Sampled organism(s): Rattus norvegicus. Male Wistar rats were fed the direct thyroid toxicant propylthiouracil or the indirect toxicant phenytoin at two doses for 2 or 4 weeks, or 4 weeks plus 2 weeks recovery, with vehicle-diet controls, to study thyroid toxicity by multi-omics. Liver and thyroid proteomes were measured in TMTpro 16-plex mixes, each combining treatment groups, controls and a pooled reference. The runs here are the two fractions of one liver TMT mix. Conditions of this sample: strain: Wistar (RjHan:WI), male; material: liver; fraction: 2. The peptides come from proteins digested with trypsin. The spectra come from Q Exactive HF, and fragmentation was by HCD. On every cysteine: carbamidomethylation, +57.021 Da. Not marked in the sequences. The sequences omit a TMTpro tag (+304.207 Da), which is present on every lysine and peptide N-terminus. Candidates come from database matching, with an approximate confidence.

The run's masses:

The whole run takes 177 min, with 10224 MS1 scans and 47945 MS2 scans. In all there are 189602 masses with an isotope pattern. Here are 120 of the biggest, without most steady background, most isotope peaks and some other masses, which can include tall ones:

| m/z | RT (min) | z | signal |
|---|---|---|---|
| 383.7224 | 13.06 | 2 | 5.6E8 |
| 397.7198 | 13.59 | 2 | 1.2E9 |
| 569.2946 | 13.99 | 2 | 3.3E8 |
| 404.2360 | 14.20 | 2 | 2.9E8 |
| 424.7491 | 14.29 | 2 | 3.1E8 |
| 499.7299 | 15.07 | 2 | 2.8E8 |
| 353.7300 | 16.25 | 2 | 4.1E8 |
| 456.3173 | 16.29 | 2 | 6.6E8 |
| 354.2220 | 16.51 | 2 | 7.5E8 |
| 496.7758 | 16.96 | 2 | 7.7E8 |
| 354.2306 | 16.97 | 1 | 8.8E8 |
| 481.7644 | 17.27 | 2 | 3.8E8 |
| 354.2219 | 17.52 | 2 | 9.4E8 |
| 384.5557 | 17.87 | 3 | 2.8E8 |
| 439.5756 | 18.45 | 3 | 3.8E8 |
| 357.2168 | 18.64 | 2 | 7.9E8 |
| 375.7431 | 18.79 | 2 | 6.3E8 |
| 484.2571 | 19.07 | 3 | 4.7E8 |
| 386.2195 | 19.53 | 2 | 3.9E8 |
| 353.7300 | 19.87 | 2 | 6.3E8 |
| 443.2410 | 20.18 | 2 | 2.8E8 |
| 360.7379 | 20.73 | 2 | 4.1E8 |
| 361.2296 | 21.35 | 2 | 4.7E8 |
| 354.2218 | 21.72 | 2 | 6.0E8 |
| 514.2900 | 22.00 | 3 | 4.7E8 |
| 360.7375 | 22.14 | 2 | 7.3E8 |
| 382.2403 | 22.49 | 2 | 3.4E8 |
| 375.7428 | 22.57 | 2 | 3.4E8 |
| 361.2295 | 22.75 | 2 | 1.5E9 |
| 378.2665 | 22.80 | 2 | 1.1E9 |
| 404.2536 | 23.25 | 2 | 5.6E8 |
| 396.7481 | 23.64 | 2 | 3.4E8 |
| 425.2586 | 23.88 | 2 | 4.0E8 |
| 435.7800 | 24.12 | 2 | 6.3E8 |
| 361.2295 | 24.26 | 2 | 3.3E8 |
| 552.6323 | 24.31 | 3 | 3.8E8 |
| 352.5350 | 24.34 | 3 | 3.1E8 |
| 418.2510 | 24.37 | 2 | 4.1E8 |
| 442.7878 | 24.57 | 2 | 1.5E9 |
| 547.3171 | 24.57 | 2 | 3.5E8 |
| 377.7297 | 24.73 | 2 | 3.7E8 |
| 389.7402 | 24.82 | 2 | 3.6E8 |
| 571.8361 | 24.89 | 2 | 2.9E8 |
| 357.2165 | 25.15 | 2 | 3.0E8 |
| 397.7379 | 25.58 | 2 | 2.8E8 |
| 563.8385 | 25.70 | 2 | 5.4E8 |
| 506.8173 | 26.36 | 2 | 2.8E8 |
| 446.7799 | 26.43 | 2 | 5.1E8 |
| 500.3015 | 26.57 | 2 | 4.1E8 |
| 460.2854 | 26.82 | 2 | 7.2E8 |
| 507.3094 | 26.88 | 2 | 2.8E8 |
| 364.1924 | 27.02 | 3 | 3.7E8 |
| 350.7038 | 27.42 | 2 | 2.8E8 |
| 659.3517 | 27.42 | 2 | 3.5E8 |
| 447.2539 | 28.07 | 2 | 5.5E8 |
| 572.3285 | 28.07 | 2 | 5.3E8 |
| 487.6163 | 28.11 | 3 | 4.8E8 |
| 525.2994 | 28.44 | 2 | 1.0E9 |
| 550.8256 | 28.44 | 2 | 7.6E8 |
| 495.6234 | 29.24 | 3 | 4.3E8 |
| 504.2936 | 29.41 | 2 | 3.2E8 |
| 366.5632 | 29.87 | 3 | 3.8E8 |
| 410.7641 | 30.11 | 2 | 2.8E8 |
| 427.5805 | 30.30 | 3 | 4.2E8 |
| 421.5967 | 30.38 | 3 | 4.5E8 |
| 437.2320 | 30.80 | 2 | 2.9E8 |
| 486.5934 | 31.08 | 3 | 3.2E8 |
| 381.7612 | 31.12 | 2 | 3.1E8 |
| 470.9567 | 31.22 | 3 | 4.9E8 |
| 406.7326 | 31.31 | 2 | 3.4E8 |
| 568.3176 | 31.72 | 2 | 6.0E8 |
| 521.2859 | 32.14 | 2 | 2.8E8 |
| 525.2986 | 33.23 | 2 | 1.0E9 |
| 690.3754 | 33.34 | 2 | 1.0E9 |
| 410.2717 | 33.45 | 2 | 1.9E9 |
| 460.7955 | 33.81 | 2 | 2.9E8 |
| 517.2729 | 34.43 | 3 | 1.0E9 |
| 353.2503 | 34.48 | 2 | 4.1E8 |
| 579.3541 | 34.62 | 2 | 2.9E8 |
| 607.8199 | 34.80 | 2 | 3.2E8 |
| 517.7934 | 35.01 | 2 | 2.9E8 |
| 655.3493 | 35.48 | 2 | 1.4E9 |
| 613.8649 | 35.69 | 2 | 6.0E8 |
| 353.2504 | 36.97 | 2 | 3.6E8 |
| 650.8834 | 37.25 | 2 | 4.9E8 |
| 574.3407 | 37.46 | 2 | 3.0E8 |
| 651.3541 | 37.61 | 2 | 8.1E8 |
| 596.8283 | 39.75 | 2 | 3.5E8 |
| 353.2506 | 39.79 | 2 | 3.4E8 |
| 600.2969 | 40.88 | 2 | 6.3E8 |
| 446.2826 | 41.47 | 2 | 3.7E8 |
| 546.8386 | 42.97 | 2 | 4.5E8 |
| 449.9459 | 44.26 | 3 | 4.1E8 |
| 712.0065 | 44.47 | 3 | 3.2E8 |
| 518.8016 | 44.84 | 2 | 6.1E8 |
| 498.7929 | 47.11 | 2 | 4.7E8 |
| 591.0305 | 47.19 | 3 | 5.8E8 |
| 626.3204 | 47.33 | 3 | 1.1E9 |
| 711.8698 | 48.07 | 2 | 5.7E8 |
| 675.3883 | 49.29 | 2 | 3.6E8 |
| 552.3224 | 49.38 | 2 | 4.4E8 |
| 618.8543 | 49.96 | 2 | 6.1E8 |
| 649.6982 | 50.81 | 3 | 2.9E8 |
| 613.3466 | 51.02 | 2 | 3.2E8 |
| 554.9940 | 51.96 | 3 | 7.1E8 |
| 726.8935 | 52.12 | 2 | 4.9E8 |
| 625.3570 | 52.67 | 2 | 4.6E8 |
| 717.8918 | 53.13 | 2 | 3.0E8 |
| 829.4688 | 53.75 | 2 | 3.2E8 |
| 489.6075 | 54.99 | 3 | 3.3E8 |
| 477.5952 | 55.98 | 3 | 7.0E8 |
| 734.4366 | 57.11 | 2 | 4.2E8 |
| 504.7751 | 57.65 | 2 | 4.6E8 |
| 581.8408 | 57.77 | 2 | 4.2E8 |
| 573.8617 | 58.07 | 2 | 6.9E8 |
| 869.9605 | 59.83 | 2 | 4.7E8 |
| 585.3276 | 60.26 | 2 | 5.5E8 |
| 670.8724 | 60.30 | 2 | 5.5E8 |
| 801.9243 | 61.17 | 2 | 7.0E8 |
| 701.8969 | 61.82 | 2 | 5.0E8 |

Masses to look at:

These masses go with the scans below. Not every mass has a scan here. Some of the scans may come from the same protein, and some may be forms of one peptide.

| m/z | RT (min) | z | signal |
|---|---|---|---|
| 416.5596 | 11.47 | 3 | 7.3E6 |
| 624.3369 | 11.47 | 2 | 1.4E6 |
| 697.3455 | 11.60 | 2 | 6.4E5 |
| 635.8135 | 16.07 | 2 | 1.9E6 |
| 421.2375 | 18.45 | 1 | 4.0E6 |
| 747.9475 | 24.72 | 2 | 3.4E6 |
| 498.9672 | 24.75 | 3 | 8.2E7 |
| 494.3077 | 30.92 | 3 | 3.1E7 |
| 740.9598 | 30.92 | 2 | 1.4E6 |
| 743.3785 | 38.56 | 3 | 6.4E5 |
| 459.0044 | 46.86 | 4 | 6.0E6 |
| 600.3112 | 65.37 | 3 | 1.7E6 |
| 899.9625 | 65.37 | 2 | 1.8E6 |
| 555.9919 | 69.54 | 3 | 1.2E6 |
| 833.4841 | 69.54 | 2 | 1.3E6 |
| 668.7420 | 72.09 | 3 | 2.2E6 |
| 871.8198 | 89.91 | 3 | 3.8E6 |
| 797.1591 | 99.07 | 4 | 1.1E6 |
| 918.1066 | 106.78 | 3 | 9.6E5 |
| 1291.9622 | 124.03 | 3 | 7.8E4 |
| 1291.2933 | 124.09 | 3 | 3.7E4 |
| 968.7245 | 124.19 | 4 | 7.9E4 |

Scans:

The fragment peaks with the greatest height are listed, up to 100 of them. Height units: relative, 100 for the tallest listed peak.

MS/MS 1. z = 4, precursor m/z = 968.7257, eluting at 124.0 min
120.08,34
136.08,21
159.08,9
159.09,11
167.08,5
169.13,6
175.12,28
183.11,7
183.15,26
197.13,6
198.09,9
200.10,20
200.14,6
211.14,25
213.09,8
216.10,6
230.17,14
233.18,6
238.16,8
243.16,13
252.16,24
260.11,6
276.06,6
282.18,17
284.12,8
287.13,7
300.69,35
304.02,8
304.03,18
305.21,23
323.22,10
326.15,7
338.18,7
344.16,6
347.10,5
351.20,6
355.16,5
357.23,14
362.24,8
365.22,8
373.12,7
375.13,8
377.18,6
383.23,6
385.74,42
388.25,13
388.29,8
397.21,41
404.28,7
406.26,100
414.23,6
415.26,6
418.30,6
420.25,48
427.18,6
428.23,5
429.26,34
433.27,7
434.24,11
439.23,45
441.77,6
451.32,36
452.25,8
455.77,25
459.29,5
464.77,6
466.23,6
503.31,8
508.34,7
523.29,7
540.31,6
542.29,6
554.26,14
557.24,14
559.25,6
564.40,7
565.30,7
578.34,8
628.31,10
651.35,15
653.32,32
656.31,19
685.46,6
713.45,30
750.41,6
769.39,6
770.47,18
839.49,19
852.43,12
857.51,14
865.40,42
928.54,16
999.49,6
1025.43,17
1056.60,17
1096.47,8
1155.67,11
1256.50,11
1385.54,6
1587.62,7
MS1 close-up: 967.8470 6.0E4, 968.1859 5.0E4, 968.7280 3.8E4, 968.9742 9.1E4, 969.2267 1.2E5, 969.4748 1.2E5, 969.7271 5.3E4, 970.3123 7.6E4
Suggested sequence: TPPLGSAQVPLADCVLTFLAMECACPDVDTYR
Conf.: 99%
From: Similar to indolethylamine N-methyltransferase, isoform CRA_a (Inmt, A6K0X3)
Assigned peaks: 406.26 b1 | 439.23 y3 | 865.40 y7 | 397.21 int(PLAD) | 120.08 F immonium | 653.32 y5 | 713.45 b4 | 175.12 y1 | 305.21 cleaved tag | 136.08 Y immonium | 839.49 b6-18 | 656.31 int(PLADCV) | 770.47 b5 | 282.18 int(PLA) | 1025.43 y8 | 1056.60 b8 | 928.54 b7 | 554.26 y4 | 557.24 int(PLADC) | 857.51 b6 | 1155.67 b9 | 1256.50 y10 | 198.09 int(GSA-18) | 375.13 int(DCV) | 1096.47 y9 | 365.22 int(PPLG) | 503.31 b2 | 452.25 int(PPLGS) | 523.29 int(PPLGSA) | 1587.62 y13 | 373.12 int(CPD) | 338.18 y2 | 287.13 int(SAQ) | 1385.54 y11 | 344.16 int(GSAQ) | 685.46 a4 | 216.10 int(GSA) | 427.18 int(PDVD) | 347.10 int(ADC)

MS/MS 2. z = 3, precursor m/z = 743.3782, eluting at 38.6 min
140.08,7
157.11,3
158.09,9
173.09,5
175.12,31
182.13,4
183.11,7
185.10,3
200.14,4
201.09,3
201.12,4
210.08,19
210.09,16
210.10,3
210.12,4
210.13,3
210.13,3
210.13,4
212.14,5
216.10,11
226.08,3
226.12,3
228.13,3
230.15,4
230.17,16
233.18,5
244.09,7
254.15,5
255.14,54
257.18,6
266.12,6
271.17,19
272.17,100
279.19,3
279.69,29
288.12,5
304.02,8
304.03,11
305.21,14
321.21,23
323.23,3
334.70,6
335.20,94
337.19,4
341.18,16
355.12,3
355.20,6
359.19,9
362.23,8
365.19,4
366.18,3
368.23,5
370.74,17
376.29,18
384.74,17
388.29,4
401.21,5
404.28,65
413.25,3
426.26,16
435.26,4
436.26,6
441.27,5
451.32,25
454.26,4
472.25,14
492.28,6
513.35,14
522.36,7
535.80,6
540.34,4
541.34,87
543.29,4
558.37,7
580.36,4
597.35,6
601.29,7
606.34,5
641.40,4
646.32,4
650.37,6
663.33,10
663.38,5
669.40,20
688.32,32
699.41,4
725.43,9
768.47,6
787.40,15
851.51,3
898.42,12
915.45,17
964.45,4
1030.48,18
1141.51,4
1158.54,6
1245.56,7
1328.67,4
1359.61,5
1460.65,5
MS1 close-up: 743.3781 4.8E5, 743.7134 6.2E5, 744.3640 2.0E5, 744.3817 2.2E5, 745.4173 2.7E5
Suggested sequence: VHQVTNSQDQVSEAEPR
Conf.: 99%
From: eEF1A lysine and N-terminal methyltransferase (Mettl13, A0A8I5ZV13)
Assigned peaks: 272.17 y2 | 335.20 b3^2 | 541.34 b2 | 404.28 b1 | 255.14 y2-17 | 688.32 y6 | 175.12 y1 | 669.40 b3 | 271.17 b2^2 | 376.29 a1 | 1030.48 y9 | 384.74 b4^2 | 915.45 y8 | 426.26 b5-18^2 | 787.40 y7 | 305.21 cleaved tag | 472.25 y4 | 513.35 a2 | 898.42 y8-17 | 216.10 int(TN) | 158.09 y1-17 | 601.29 y5 | 1245.56 y11 | 183.11 int(VT-18) | 244.09 int(QD) | 1158.54 y10 | 768.47 b4 | 266.12 int(HQ) | 492.28 b6^2 | 535.80 b7^2 | 173.09 int(EA-28) | 288.12 int(SEA) | 1460.65 y13 | 1359.61 y12 | 401.21 y3 | 200.14 int(QV-28) | 641.40 a3 | 1141.51 y10-17 | 365.19 int(HQV) | 201.12 int(VT) | 435.26 b5^2 | 851.51 b5-18 | 228.13 int(QV) | 201.09 int(EA) | 157.11 y1-18

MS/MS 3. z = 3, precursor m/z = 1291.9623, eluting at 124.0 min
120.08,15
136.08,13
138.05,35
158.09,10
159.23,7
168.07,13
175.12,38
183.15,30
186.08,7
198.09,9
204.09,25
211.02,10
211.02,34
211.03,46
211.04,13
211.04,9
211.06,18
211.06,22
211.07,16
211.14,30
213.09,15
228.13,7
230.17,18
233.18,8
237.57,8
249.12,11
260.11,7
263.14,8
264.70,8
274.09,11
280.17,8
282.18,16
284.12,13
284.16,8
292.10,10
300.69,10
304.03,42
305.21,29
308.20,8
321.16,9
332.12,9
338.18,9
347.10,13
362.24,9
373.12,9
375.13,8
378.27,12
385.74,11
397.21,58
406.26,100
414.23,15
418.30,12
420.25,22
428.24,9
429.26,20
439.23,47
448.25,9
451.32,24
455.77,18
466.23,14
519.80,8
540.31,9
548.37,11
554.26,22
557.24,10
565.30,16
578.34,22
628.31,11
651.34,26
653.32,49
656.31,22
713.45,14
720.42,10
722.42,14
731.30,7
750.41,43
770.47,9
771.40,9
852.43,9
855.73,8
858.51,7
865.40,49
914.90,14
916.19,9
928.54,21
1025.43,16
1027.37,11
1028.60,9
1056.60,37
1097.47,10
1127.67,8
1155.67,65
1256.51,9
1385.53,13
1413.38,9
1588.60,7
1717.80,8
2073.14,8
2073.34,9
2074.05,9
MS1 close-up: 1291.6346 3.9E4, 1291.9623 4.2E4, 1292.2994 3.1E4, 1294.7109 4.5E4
Suggested sequence: TPPLGSAQVPLADCVLTFLAMECACPDVDTYR at M+2
Conf.: 90%
From: Similar to indolethylamine N-methyltransferase, isoform CRA_a (Inmt, A6K0X3)
Assigned peaks: 406.26 b1 | 1155.67 b9 | 397.21 int(PLAD) | 865.40 y7 | 653.32 y5 | 439.23 y3 | 175.12 y1 | 1056.60 b8 | 305.21 cleaved tag | 554.26 y4 | 656.31 int(PLADCV) | 928.54 b7 | 282.18 int(PLA) | 1025.43 y8 | 120.08 F immonium | 713.45 b4 | 136.08 Y immonium | 1385.53 y11 | 347.10 int(ADC) | 378.27 a1 | 557.24 int(PLADC) | 158.09 y1-17 | 770.47 b5 | 332.12 int(AME) | 338.18 y2 | 373.12 int(CPD) | 321.16 y2-17 | 1028.60 a8 | 1256.51 y10 | 1127.67 a9 | 375.13 int(DCV) | 308.20 int(PPL)

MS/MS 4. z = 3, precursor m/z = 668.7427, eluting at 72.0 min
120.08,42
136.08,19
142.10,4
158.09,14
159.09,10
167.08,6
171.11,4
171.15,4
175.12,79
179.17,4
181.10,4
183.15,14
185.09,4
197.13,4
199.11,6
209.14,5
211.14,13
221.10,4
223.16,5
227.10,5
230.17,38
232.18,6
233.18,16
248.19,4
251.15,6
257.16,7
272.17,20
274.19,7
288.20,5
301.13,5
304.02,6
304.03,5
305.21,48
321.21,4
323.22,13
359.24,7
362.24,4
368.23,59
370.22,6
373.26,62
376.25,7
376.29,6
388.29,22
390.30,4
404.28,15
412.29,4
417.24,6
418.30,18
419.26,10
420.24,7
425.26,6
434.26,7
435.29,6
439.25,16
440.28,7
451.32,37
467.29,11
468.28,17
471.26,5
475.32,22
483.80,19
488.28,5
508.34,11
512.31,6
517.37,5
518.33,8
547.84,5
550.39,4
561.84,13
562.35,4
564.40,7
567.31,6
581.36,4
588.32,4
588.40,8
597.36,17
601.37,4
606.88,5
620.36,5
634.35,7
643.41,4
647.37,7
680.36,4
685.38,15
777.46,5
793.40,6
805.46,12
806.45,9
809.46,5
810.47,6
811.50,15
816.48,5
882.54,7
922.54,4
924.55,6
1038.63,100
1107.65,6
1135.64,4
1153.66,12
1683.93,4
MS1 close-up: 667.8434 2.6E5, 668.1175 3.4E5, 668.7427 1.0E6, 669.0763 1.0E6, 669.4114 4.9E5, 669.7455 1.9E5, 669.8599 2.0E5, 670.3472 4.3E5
Suggested sequence: NKN(deam)GVAPIIDVVR
Conf.: 98%
From: Large ribosomal subunit protein uL15 (Rpl27a, P18445)
Assigned peaks: 1038.63 y10 | 175.12 y1 | 373.26 y3 | 305.21 cleaved tag | 483.80 b3^2 | 597.36 b6^2 | 439.25 int(PIID) | 811.50 y7 | 158.09 y1-17 | 561.84 b5^2 | 1153.66 y11 | 419.26 b1 | 882.54 y8 | 257.16 y2-17 | 274.19 y2 | 512.31 b4^2 | 816.48 b10^2 | 488.28 y4 | 471.26 y4-17 | 601.37 y5 | 1135.64 y11-18

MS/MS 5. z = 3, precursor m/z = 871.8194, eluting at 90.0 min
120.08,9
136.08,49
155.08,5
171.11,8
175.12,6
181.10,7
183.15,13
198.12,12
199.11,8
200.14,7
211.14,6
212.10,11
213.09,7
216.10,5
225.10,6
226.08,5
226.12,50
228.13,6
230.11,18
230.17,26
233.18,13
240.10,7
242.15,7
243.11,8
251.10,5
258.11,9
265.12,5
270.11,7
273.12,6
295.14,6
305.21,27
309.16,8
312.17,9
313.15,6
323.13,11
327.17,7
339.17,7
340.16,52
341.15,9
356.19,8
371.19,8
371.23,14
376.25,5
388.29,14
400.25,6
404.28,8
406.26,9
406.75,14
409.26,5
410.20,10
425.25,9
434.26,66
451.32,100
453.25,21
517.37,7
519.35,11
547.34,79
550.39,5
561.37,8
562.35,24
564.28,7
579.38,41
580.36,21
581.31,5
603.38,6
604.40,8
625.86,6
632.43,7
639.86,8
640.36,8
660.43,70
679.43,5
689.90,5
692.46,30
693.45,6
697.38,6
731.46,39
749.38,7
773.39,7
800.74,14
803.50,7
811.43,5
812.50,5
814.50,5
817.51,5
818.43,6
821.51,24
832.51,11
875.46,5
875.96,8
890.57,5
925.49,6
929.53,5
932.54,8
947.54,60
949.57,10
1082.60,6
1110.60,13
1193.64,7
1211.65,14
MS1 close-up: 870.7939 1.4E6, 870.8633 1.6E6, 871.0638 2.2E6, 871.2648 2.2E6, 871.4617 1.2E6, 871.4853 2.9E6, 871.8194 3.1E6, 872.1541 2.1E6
Suggested sequence: EIIATDYTPQNLQELQK at M+1
Conf.: 98%
From: Similar to indolethylamine N-methyltransferase, isoform CRA_a (Inmt, A6K0X3)
Assigned peaks: 451.32 y1 | 547.34 b2 | 660.43 b3 | 434.26 b1 | 947.54 b6 | 340.16 int(PQN) | 226.12 int(PQ) | 136.08 Y immonium | 579.38 y2 | 731.46 b4 | 692.46 y3 | 305.21 cleaved tag | 821.51 y4 | 562.35 y2-17 | 453.25 int(PQNL) | 230.11 int(QE-28) | 1211.65 b8 | 1110.60 b7 | 198.12 int(PQ-28) | 519.35 a2 | 832.51 b5 | 949.57 y5 | 258.11 int(QE) | 406.26 a1 | 561.37 y2-18 | 199.11 int(TP) | 932.54 y5-17 | 171.11 int(TP-28) | 243.11 int(QN) | 356.19 int(QNL) | 309.16 int(TPQ-18) | 371.19 int(LQE) | 327.17 int(TPQ) | 1193.64 b8-18 | 181.10 int(TP-18) | 240.10 int(QE-18) | 242.15 int(LQ) | 200.14 int(NL-28) | 632.43 a3 | 803.50 y4-18 | 228.13 int(NL) | 1082.60 a7 | 929.53 b6-18 | 814.50 b5-18 | 265.12 int(YT) | 581.31 int(PQNLQ)

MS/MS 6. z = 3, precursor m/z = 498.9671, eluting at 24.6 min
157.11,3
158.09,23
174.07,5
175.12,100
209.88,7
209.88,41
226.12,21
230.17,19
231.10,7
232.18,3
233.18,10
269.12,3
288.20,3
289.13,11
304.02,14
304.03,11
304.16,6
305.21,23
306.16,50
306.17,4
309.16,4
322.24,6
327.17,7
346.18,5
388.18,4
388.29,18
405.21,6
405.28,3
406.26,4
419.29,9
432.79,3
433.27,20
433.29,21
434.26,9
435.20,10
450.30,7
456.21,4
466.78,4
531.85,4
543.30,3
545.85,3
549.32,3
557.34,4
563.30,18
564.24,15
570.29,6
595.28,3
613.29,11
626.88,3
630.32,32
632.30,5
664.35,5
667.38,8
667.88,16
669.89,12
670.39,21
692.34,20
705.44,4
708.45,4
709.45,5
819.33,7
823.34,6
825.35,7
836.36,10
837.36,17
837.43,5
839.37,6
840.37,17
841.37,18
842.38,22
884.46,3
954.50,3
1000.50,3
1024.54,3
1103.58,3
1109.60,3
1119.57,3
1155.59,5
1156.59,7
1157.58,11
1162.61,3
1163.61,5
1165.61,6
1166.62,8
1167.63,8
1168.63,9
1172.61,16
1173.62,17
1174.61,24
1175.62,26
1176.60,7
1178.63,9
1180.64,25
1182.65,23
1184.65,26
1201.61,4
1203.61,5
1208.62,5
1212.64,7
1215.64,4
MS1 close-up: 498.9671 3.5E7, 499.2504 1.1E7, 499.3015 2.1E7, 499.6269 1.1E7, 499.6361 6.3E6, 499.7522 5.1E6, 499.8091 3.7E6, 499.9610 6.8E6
Suggested sequence: QKPQTER
Conf.: 95%
From: Elongation factor 1-gamma (Eef1g, Q68FR6)
Assigned peaks: 175.12 y1 | 630.32 y5 | 305.21 cleaved tag | 158.09 y1-17 | 433.29 b2^2 | 433.27 b1 | 613.29 y5-17 | 327.17 int(PQT) | 304.16 y2 | 405.21 y3 | 388.18 y3-17 | 456.21 int(PQTE) | 309.16 int(PQT-18) | 545.85 b4^2 | 157.11 y1-18 | 405.28 a1

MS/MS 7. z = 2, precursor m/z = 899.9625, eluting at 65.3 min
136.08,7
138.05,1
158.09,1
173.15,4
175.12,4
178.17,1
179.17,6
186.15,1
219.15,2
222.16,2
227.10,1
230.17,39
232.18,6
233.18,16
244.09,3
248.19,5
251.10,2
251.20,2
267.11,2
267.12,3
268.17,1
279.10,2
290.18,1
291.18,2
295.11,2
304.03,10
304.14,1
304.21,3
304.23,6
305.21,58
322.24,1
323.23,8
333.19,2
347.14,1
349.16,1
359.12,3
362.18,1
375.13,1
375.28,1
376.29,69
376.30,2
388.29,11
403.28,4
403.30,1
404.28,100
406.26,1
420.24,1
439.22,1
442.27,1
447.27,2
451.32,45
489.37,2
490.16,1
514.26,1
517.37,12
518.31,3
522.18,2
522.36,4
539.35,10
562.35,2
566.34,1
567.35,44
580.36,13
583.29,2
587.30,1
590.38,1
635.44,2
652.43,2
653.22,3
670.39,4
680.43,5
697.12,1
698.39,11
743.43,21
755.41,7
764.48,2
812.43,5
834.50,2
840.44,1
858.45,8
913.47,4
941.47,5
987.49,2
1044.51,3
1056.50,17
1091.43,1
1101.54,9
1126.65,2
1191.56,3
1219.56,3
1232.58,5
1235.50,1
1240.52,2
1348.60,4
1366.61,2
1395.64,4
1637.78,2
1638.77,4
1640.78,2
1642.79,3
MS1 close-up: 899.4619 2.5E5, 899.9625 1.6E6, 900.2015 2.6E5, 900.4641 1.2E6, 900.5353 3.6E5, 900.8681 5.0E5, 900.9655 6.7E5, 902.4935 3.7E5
Suggested sequence: VYMGGEDYEK
Conf.: 99%
From: Similar to indolethylamine N-methyltransferase, isoform CRA_a (Inmt, A6K0X3)
Assigned peaks: 404.28 b1 | 376.29 a1 | 305.21 cleaved tag | 451.32 y1 | 567.35 b2 | 743.43 y3 | 1056.50 b7 | 580.36 y2 | 698.39 b3 | 539.35 a2 | 1101.54 y7 | 858.45 y4 | 136.08 Y immonium | 755.41 b4 | 812.43 b5 | 941.47 b6 | 1232.58 y8 | 670.39 a3 | 1348.60 b9 | 1395.64 y9 | 913.47 a6 | 359.12 int(GGED) | 267.12 int(YM-28) | 1219.56 b8 | 244.09 int(GGE) | 1191.56 a8 | 1044.51 y6 | 987.49 y5 | 279.10 int(DY) | 251.10 int(DY-28) | 562.35 y2-18 | 295.11 int(YM) | 375.13 int(MGGE) | 840.44 y4-18

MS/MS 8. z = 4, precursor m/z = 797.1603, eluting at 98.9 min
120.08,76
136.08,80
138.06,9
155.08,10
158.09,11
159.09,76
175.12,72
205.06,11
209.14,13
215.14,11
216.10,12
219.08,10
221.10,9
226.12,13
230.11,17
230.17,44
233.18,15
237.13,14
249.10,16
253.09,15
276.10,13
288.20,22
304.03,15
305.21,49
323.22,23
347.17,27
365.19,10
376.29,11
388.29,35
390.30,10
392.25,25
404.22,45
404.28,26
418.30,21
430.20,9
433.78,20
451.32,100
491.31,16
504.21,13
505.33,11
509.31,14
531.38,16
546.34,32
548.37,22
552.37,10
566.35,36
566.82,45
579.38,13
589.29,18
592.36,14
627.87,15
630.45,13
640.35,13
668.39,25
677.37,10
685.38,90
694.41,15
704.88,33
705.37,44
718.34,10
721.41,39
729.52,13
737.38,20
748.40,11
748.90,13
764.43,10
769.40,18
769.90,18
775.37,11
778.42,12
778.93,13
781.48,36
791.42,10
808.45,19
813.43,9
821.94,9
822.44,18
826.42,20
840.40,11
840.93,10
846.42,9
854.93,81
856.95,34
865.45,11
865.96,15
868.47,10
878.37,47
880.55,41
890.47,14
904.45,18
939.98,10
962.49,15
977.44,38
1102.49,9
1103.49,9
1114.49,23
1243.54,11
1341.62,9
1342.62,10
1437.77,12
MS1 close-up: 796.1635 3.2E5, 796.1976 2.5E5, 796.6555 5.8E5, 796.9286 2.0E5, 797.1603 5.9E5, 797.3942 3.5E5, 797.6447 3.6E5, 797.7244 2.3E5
Suggested sequence: KEPGAYDWSSIVQHVCELEGDR at M+2
Conf.: 98%
From: Similar to indolethylamine N-methyltransferase, isoform CRA_a (Inmt, A6K0X3)
Assigned peaks: 685.38 b7^2 | 136.08 Y immonium | 159.09 W immonium | 175.12 y1 | 305.21 cleaved tag | 878.37 y7 | 977.44 y8 | 546.34 b5^2 | 347.17 y3 | 1114.49 y9 | 433.78 b2^2 | 822.44 b9^2 isotope | 589.29 y5 | 865.96 b10^2 isotope | 627.87 b6^2 | 226.12 int(PGA) | 778.93 b8^2 isotope | 504.21 int(PGAYD) | 778.42 b8^2 | 865.45 b10^2 | 158.09 y1-17 | 365.19 int(VQH) | 1342.62 y11 isotope | 718.34 y6 | 1102.49 y19-17^2 | 821.94 b9^2 | 813.43 b9-17^2 | 1341.62 y11

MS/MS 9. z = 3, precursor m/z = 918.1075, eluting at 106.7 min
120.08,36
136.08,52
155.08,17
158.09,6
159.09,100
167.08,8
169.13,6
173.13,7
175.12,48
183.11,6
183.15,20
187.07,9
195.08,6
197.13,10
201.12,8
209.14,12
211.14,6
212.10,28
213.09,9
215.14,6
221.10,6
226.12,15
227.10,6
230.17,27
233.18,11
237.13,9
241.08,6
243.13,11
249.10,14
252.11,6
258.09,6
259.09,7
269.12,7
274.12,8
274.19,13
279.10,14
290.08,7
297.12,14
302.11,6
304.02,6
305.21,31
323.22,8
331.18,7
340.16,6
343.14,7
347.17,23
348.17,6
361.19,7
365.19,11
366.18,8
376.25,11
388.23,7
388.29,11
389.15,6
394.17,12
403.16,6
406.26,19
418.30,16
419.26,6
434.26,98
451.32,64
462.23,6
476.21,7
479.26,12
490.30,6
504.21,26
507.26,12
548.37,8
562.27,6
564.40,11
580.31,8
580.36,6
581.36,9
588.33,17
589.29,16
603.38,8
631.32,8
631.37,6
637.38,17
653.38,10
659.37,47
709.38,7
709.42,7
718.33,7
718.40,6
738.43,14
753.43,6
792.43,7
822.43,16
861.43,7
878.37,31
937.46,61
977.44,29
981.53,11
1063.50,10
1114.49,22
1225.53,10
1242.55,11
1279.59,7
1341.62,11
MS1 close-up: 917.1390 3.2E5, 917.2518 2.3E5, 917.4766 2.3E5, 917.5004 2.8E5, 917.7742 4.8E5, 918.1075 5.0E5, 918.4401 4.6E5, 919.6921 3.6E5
Suggested sequence: EPGAYDWSSIVQHVCELEGDR at M+1
Conf.: 99%
From: Similar to indolethylamine N-methyltransferase, isoform CRA_a (Inmt, A6K0X3)
Assigned peaks: 159.09 W immonium | 434.26 b1 | 937.46 b6 | 136.08 Y immonium | 175.12 y1 | 659.37 b4 | 878.37 y7 | 305.21 cleaved tag | 977.44 y8 | 504.21 int(PGAYD) | 347.17 y3 | 1114.49 y9 | 406.26 a1 | 588.33 b3 | 155.08 int(PG) | 822.43 b5 | 589.29 y5 | 226.12 int(PGA) | 279.10 int(YD) | 209.14 int(HV-28) | 243.13 int(EL) | 1242.55 y10 | 1341.62 y11 | 365.19 int(VQH) | 1225.53 y10-17 | 237.13 int(HV) | 187.07 int(EG) | 274.12 int(WS) | 201.12 int(SI) | 1279.59 b9-18 | 476.21 y4 | 173.13 int(SI-28) | 290.08 int(CE) | 718.33 y6 | 215.14 int(EL-28) | 302.11 int(DW) | 389.15 int(DWS) | 631.37 a4 | 158.09 y1-17 | 403.16 int(CEL) | 183.11 int(SI-18)

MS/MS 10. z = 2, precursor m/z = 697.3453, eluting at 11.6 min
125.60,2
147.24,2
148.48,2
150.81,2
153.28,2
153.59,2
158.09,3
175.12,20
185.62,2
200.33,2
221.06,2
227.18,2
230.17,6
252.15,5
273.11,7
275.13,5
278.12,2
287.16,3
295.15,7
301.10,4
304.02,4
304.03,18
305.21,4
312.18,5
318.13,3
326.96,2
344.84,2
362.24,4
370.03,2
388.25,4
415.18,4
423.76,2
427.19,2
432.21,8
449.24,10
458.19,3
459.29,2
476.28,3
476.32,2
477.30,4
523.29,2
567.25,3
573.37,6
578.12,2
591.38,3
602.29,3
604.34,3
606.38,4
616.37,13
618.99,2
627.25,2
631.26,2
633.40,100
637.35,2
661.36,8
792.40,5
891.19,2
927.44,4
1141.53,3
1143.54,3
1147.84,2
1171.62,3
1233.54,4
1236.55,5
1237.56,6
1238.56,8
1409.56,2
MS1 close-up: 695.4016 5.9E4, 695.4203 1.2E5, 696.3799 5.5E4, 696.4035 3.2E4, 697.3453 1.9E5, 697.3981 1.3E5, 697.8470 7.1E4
Suggested sequence: GNAGGMH(ox)HHR
Conf.: 55%
Other contenders: GNAGGM(ox)HHHR (confidence 45%)
Same sequence; the site is what is uncertain.
From: Large ribosomal subunit protein uL15 (Rpl27a, P18445)
Assigned peaks, assuming the first: 175.12 y1 | 449.24 y3 | 661.36 b5 | 432.21 y3-17 | 295.15 y2-17 | 792.40 b6 | 312.18 y2 | 305.21 cleaved tag | 362.24 b1 | 927.44 b7-18 | 158.09 y1-17 | 476.28 b2 | 602.29 y4 | 604.34 b4

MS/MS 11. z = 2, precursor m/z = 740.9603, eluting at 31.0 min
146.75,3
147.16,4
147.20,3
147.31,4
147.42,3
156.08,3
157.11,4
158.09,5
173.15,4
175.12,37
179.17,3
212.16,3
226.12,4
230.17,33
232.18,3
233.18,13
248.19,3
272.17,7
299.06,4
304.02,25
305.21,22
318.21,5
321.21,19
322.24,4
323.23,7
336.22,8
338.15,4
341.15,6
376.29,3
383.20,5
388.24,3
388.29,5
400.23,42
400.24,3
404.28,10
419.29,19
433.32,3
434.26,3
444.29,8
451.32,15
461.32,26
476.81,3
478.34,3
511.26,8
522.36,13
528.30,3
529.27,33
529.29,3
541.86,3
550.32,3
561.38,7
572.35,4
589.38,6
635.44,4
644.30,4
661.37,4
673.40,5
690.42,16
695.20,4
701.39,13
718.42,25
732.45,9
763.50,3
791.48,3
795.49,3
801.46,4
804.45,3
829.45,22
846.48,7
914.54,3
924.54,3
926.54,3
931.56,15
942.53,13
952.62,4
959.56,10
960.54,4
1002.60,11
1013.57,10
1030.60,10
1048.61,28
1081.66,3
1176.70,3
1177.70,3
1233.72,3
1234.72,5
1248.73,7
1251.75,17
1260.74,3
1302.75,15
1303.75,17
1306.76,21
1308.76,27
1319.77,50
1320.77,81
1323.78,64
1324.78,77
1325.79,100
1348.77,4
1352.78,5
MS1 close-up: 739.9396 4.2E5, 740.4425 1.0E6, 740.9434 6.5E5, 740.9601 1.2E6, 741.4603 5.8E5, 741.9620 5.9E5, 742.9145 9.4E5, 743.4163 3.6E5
Suggested sequence: RQEQIAK
Conf.: 99%
From: Small ribosomal subunit protein eS6 (Rps6, P62755)
Assigned peaks: 461.32 b1 | 718.42 b3 | 305.21 cleaved tag | 829.45 b4-17 | 690.42 a3 | 451.32 y1 | 931.56 a5 | 701.39 b3-17 | 942.53 b5-17 | 522.36 y2 | 1002.60 a6 | 1013.57 b6-17 | 1030.60 b6 | 959.56 b5 | 732.45 parent-17^2 | 846.48 b4 | 561.38 a2 | 589.38 b2 | 572.35 b2-17 | 635.44 y3 | 433.32 a1 | 763.50 y4

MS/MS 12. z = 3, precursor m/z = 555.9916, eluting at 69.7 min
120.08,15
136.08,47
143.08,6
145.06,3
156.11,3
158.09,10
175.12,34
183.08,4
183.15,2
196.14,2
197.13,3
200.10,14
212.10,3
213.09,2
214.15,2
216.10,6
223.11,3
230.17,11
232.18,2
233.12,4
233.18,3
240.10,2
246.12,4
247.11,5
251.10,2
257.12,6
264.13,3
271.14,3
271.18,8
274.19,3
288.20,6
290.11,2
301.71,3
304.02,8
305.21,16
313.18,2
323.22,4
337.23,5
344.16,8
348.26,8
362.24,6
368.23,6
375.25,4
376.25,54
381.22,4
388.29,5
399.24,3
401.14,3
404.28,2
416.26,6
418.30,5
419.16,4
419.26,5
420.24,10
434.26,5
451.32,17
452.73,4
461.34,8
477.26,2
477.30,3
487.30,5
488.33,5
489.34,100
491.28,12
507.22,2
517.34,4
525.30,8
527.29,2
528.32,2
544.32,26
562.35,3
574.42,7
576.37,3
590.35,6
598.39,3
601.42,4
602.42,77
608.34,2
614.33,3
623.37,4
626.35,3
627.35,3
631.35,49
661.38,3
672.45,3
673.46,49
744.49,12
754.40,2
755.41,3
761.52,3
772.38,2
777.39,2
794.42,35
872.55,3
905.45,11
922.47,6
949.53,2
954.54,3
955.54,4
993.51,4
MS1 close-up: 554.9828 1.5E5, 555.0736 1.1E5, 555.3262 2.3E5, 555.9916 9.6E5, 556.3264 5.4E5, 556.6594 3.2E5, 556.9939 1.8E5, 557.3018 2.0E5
Suggested sequence: ALIAAQYSGAQIR
Conf.: 99%
From: Elongation factor 1-gamma (Eef1g, Q68FR6)
Assigned peaks: 489.34 b2 | 602.42 b3 | 376.25 b1 | 631.35 y6 | 673.46 b4 | 136.08 Y immonium | 794.42 y7 | 175.12 y1 | 544.32 y5 | 305.21 cleaved tag | 200.10 int(AQ) | 744.49 b5 | 905.45 y8-17 | 158.09 y1-17 | 344.16 int(SGAQ) | 461.34 a2 | 348.26 a1 | 271.18 y2-17 | 574.42 a3 | 257.12 int(GAQ) | 143.08 int(AA) | 922.47 y8 | 216.10 int(SGA) | 416.26 y3 | 288.20 y2 | 487.30 y4 | 993.51 y9 | 452.73 y8-18^2 | 872.55 b6 | 399.24 y3-17 | 223.11 int(YS-28) | 614.33 y6-17 | 271.14 int(AAQ) | 145.06 int(SG) | 777.39 y7-17 | 251.10 int(YS) | 527.29 y5-17 | 313.18 int(AQI)

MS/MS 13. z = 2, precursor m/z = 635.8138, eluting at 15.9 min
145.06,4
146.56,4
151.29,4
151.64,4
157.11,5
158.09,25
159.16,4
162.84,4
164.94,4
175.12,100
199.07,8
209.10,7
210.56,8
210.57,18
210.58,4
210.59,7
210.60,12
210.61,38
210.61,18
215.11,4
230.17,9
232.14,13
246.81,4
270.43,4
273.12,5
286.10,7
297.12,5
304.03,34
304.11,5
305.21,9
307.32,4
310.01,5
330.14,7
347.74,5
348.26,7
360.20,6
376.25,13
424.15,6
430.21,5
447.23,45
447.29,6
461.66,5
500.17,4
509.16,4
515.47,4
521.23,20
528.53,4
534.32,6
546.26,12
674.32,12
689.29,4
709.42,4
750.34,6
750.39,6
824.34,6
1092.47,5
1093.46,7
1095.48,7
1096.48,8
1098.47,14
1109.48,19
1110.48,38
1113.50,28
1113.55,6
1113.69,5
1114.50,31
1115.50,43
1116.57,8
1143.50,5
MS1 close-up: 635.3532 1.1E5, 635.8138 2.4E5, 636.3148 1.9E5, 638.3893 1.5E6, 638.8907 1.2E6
Suggested sequence: AASSESSGDR
Conf.: 95%
From: Splicing factor 3b, subunit 2 (Predicted), isoform CRA_a (Sf3b2, A6HZ38)
Assigned peaks: 175.12 y1 | 158.09 y1-17 | 521.23 y5 | 376.25 b1 | 305.21 cleaved tag | 330.14 y3-17 | 286.10 int(SSE-18) | 348.26 a1 | 534.32 b3 | 750.39 b5 | 447.29 b2 | 824.34 y8 | 273.12 y2-17 | 304.11 int(SSE) | 157.11 y1-18

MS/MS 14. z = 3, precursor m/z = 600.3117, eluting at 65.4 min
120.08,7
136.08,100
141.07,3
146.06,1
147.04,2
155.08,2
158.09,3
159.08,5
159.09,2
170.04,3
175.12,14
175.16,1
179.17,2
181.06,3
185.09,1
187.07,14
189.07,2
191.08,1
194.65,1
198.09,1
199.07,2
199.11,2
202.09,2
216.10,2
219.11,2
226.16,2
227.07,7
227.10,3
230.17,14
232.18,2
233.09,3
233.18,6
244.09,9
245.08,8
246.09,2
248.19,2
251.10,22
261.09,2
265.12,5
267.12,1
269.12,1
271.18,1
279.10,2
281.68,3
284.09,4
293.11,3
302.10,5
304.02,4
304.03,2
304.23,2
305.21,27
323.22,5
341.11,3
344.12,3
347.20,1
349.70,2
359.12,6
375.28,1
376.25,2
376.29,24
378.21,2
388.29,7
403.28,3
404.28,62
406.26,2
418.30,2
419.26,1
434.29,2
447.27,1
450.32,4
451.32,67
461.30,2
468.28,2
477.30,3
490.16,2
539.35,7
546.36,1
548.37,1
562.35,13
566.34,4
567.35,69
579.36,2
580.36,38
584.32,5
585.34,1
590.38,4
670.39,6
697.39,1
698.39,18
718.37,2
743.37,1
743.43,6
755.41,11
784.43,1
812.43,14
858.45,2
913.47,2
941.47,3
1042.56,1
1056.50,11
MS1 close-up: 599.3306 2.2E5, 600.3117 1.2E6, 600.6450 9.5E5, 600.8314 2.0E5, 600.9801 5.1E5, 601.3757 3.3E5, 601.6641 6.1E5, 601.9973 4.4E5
The same neutral mass as scan 7, in a different charge state and at about the same time. Recurring here: scan 7's b4, b5, b6, b7, y1, y2, y3 and y4.
Suggested sequence: VYMGGEDYEK
Conf.: 99%
From: Similar to indolethylamine N-methyltransferase, isoform CRA_a (Inmt, A6K0X3)
Assigned peaks: 136.08 Y immonium | 567.35 b2 | 451.32 y1 | 404.28 b1 | 580.36 y2 | 305.21 cleaved tag | 376.29 a1 | 251.10 int(DY-28) | 698.39 b3 | 187.07 int(GE) | 812.43 b5 | 562.35 y2-18 | 1056.50 b7 | 755.41 b4 | 244.09 int(GGE) | 245.08 int(ED) | 539.35 a2 | 227.07 int(ED-18) | 359.12 int(GGED) | 743.43 y3 | 670.39 a3 | 302.10 int(GED) | 265.12 int(YE-28) | 159.08 int(GE-28) | 284.09 int(GED-18) | 941.47 b6 | 281.68 y2-18^2 | 293.11 int(YE) | 858.45 y4 | 189.07 int(MG) | 246.09 int(MGG) | 279.10 int(DY) | 226.16 y1^2 | 913.47 a6 | 434.29 y1-17 | 784.43 a5

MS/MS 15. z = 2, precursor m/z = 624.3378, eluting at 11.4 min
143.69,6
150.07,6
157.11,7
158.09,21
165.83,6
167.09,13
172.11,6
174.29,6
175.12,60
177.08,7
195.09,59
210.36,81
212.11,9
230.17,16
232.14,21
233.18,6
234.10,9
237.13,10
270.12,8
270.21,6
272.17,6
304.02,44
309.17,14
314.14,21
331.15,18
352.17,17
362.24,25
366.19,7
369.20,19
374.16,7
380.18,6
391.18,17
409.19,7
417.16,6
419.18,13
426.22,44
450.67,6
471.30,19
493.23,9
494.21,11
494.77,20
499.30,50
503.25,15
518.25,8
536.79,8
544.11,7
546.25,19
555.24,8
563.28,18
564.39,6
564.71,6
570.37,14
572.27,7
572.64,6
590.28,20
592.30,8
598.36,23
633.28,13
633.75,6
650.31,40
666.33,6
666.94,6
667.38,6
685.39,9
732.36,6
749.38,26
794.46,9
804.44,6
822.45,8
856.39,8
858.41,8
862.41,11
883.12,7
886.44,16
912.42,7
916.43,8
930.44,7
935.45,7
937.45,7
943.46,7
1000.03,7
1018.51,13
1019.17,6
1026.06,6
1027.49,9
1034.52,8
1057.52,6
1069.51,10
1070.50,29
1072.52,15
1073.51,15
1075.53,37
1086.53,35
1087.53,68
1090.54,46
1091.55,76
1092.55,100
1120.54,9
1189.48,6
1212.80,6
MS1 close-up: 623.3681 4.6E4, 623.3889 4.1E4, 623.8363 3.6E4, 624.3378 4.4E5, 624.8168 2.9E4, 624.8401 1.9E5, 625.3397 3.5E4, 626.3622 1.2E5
Suggested sequence: GHVSHGHGR
Conf.: 99%
From: Large ribosomal subunit protein uL15 (Rpl27a, P18445)
Assigned peaks: 175.12 y1 | 499.30 b2 | 426.22 y4 | 650.31 y6 | 749.38 y7 | 362.24 b1 | 598.36 b3 | 158.09 y1-17 | 232.14 y2 | 471.30 a2 | 369.20 y3 | 546.25 y5-17 | 563.28 y5 | 352.17 y3-17 | 886.44 y8 | 570.37 a3 | 419.18 int(SHGH) | 633.28 y6-17 | 685.39 b4 | 794.46 a5 | 822.45 b5 | 409.19 y4-17 | 366.19 y7-18^2 | 157.11 y1-18 | 667.38 b4-18 | 732.36 y7-17 | 804.44 b5-18

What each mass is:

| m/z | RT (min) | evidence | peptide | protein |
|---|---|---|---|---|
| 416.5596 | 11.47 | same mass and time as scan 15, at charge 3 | GHVSHGHGR | Rpl27a |
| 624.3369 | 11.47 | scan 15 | GHVSHGHGR | Rpl27a |
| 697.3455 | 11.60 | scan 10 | GNAGGMH(ox)HHR (site uncertain) | Rpl27a |
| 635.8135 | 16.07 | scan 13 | AASSESSGDR | Sf3b2 |
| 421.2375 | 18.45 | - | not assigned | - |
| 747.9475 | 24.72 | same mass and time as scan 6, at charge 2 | QKPQTER | Eef1g |
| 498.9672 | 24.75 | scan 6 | QKPQTER | Eef1g |
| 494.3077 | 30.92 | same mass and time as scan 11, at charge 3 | RQEQIAK | Rps6 |
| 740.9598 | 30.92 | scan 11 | RQEQIAK | Rps6 |
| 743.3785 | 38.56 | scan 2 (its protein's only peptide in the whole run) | VHQVTNSQDQVSEAEPR | Mettl13 (rests on one peptide) |
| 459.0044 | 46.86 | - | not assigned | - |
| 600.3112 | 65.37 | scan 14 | VYMGGEDYEK | Inmt |
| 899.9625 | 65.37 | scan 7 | VYMGGEDYEK | Inmt |
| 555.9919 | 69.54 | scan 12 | ALIAAQYSGAQIR | Eef1g |
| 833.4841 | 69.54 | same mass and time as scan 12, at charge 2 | ALIAAQYSGAQIR | Eef1g |
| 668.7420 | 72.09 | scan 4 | NKN(deam)GVAPIIDVVR | Rpl27a |
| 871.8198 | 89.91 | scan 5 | EIIATDYTPQNLQELQK at M+1 | Inmt |
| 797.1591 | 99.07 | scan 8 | KEPGAYDWSSIVQHVCELEGDR at M+2 | Inmt |
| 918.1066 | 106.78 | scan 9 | EPGAYDWSSIVQHVCELEGDR at M+1 | Inmt |
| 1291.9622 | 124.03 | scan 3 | TPPLGSAQVPLADCVLTFLAMECACPDVDTYR at M+2 | Inmt |
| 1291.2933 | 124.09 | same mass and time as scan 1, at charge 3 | TPPLGSAQVPLADCVLTFLAMECACPDVDTYR | Inmt |
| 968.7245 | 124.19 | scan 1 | TPPLGSAQVPLADCVLTFLAMECACPDVDTYR | Inmt |

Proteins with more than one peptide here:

- Scans 1, 3, 5, 7, 8, 9 and 14: 5 peptides of Similar to indolethylamine N-methyltransferase, isoform CRA_a (Inmt, A6K0X3). These scans cover residues 5-14, 81-97, 101-122 and 147-178 of its 264 residues.
- Scans 4, 10 and 15: 3 peptides of Large ribosomal subunit protein uL15 (Rpl27a, P18445). These scans cover residues 13-21, 33-42 and 93-105 of its 148 residues.
- Scans 6 and 12: 2 peptides of Elongation factor 1-gamma (Eef1g, Q68FR6). These scans cover residues 18-30 and 242-248 of its 437 residues.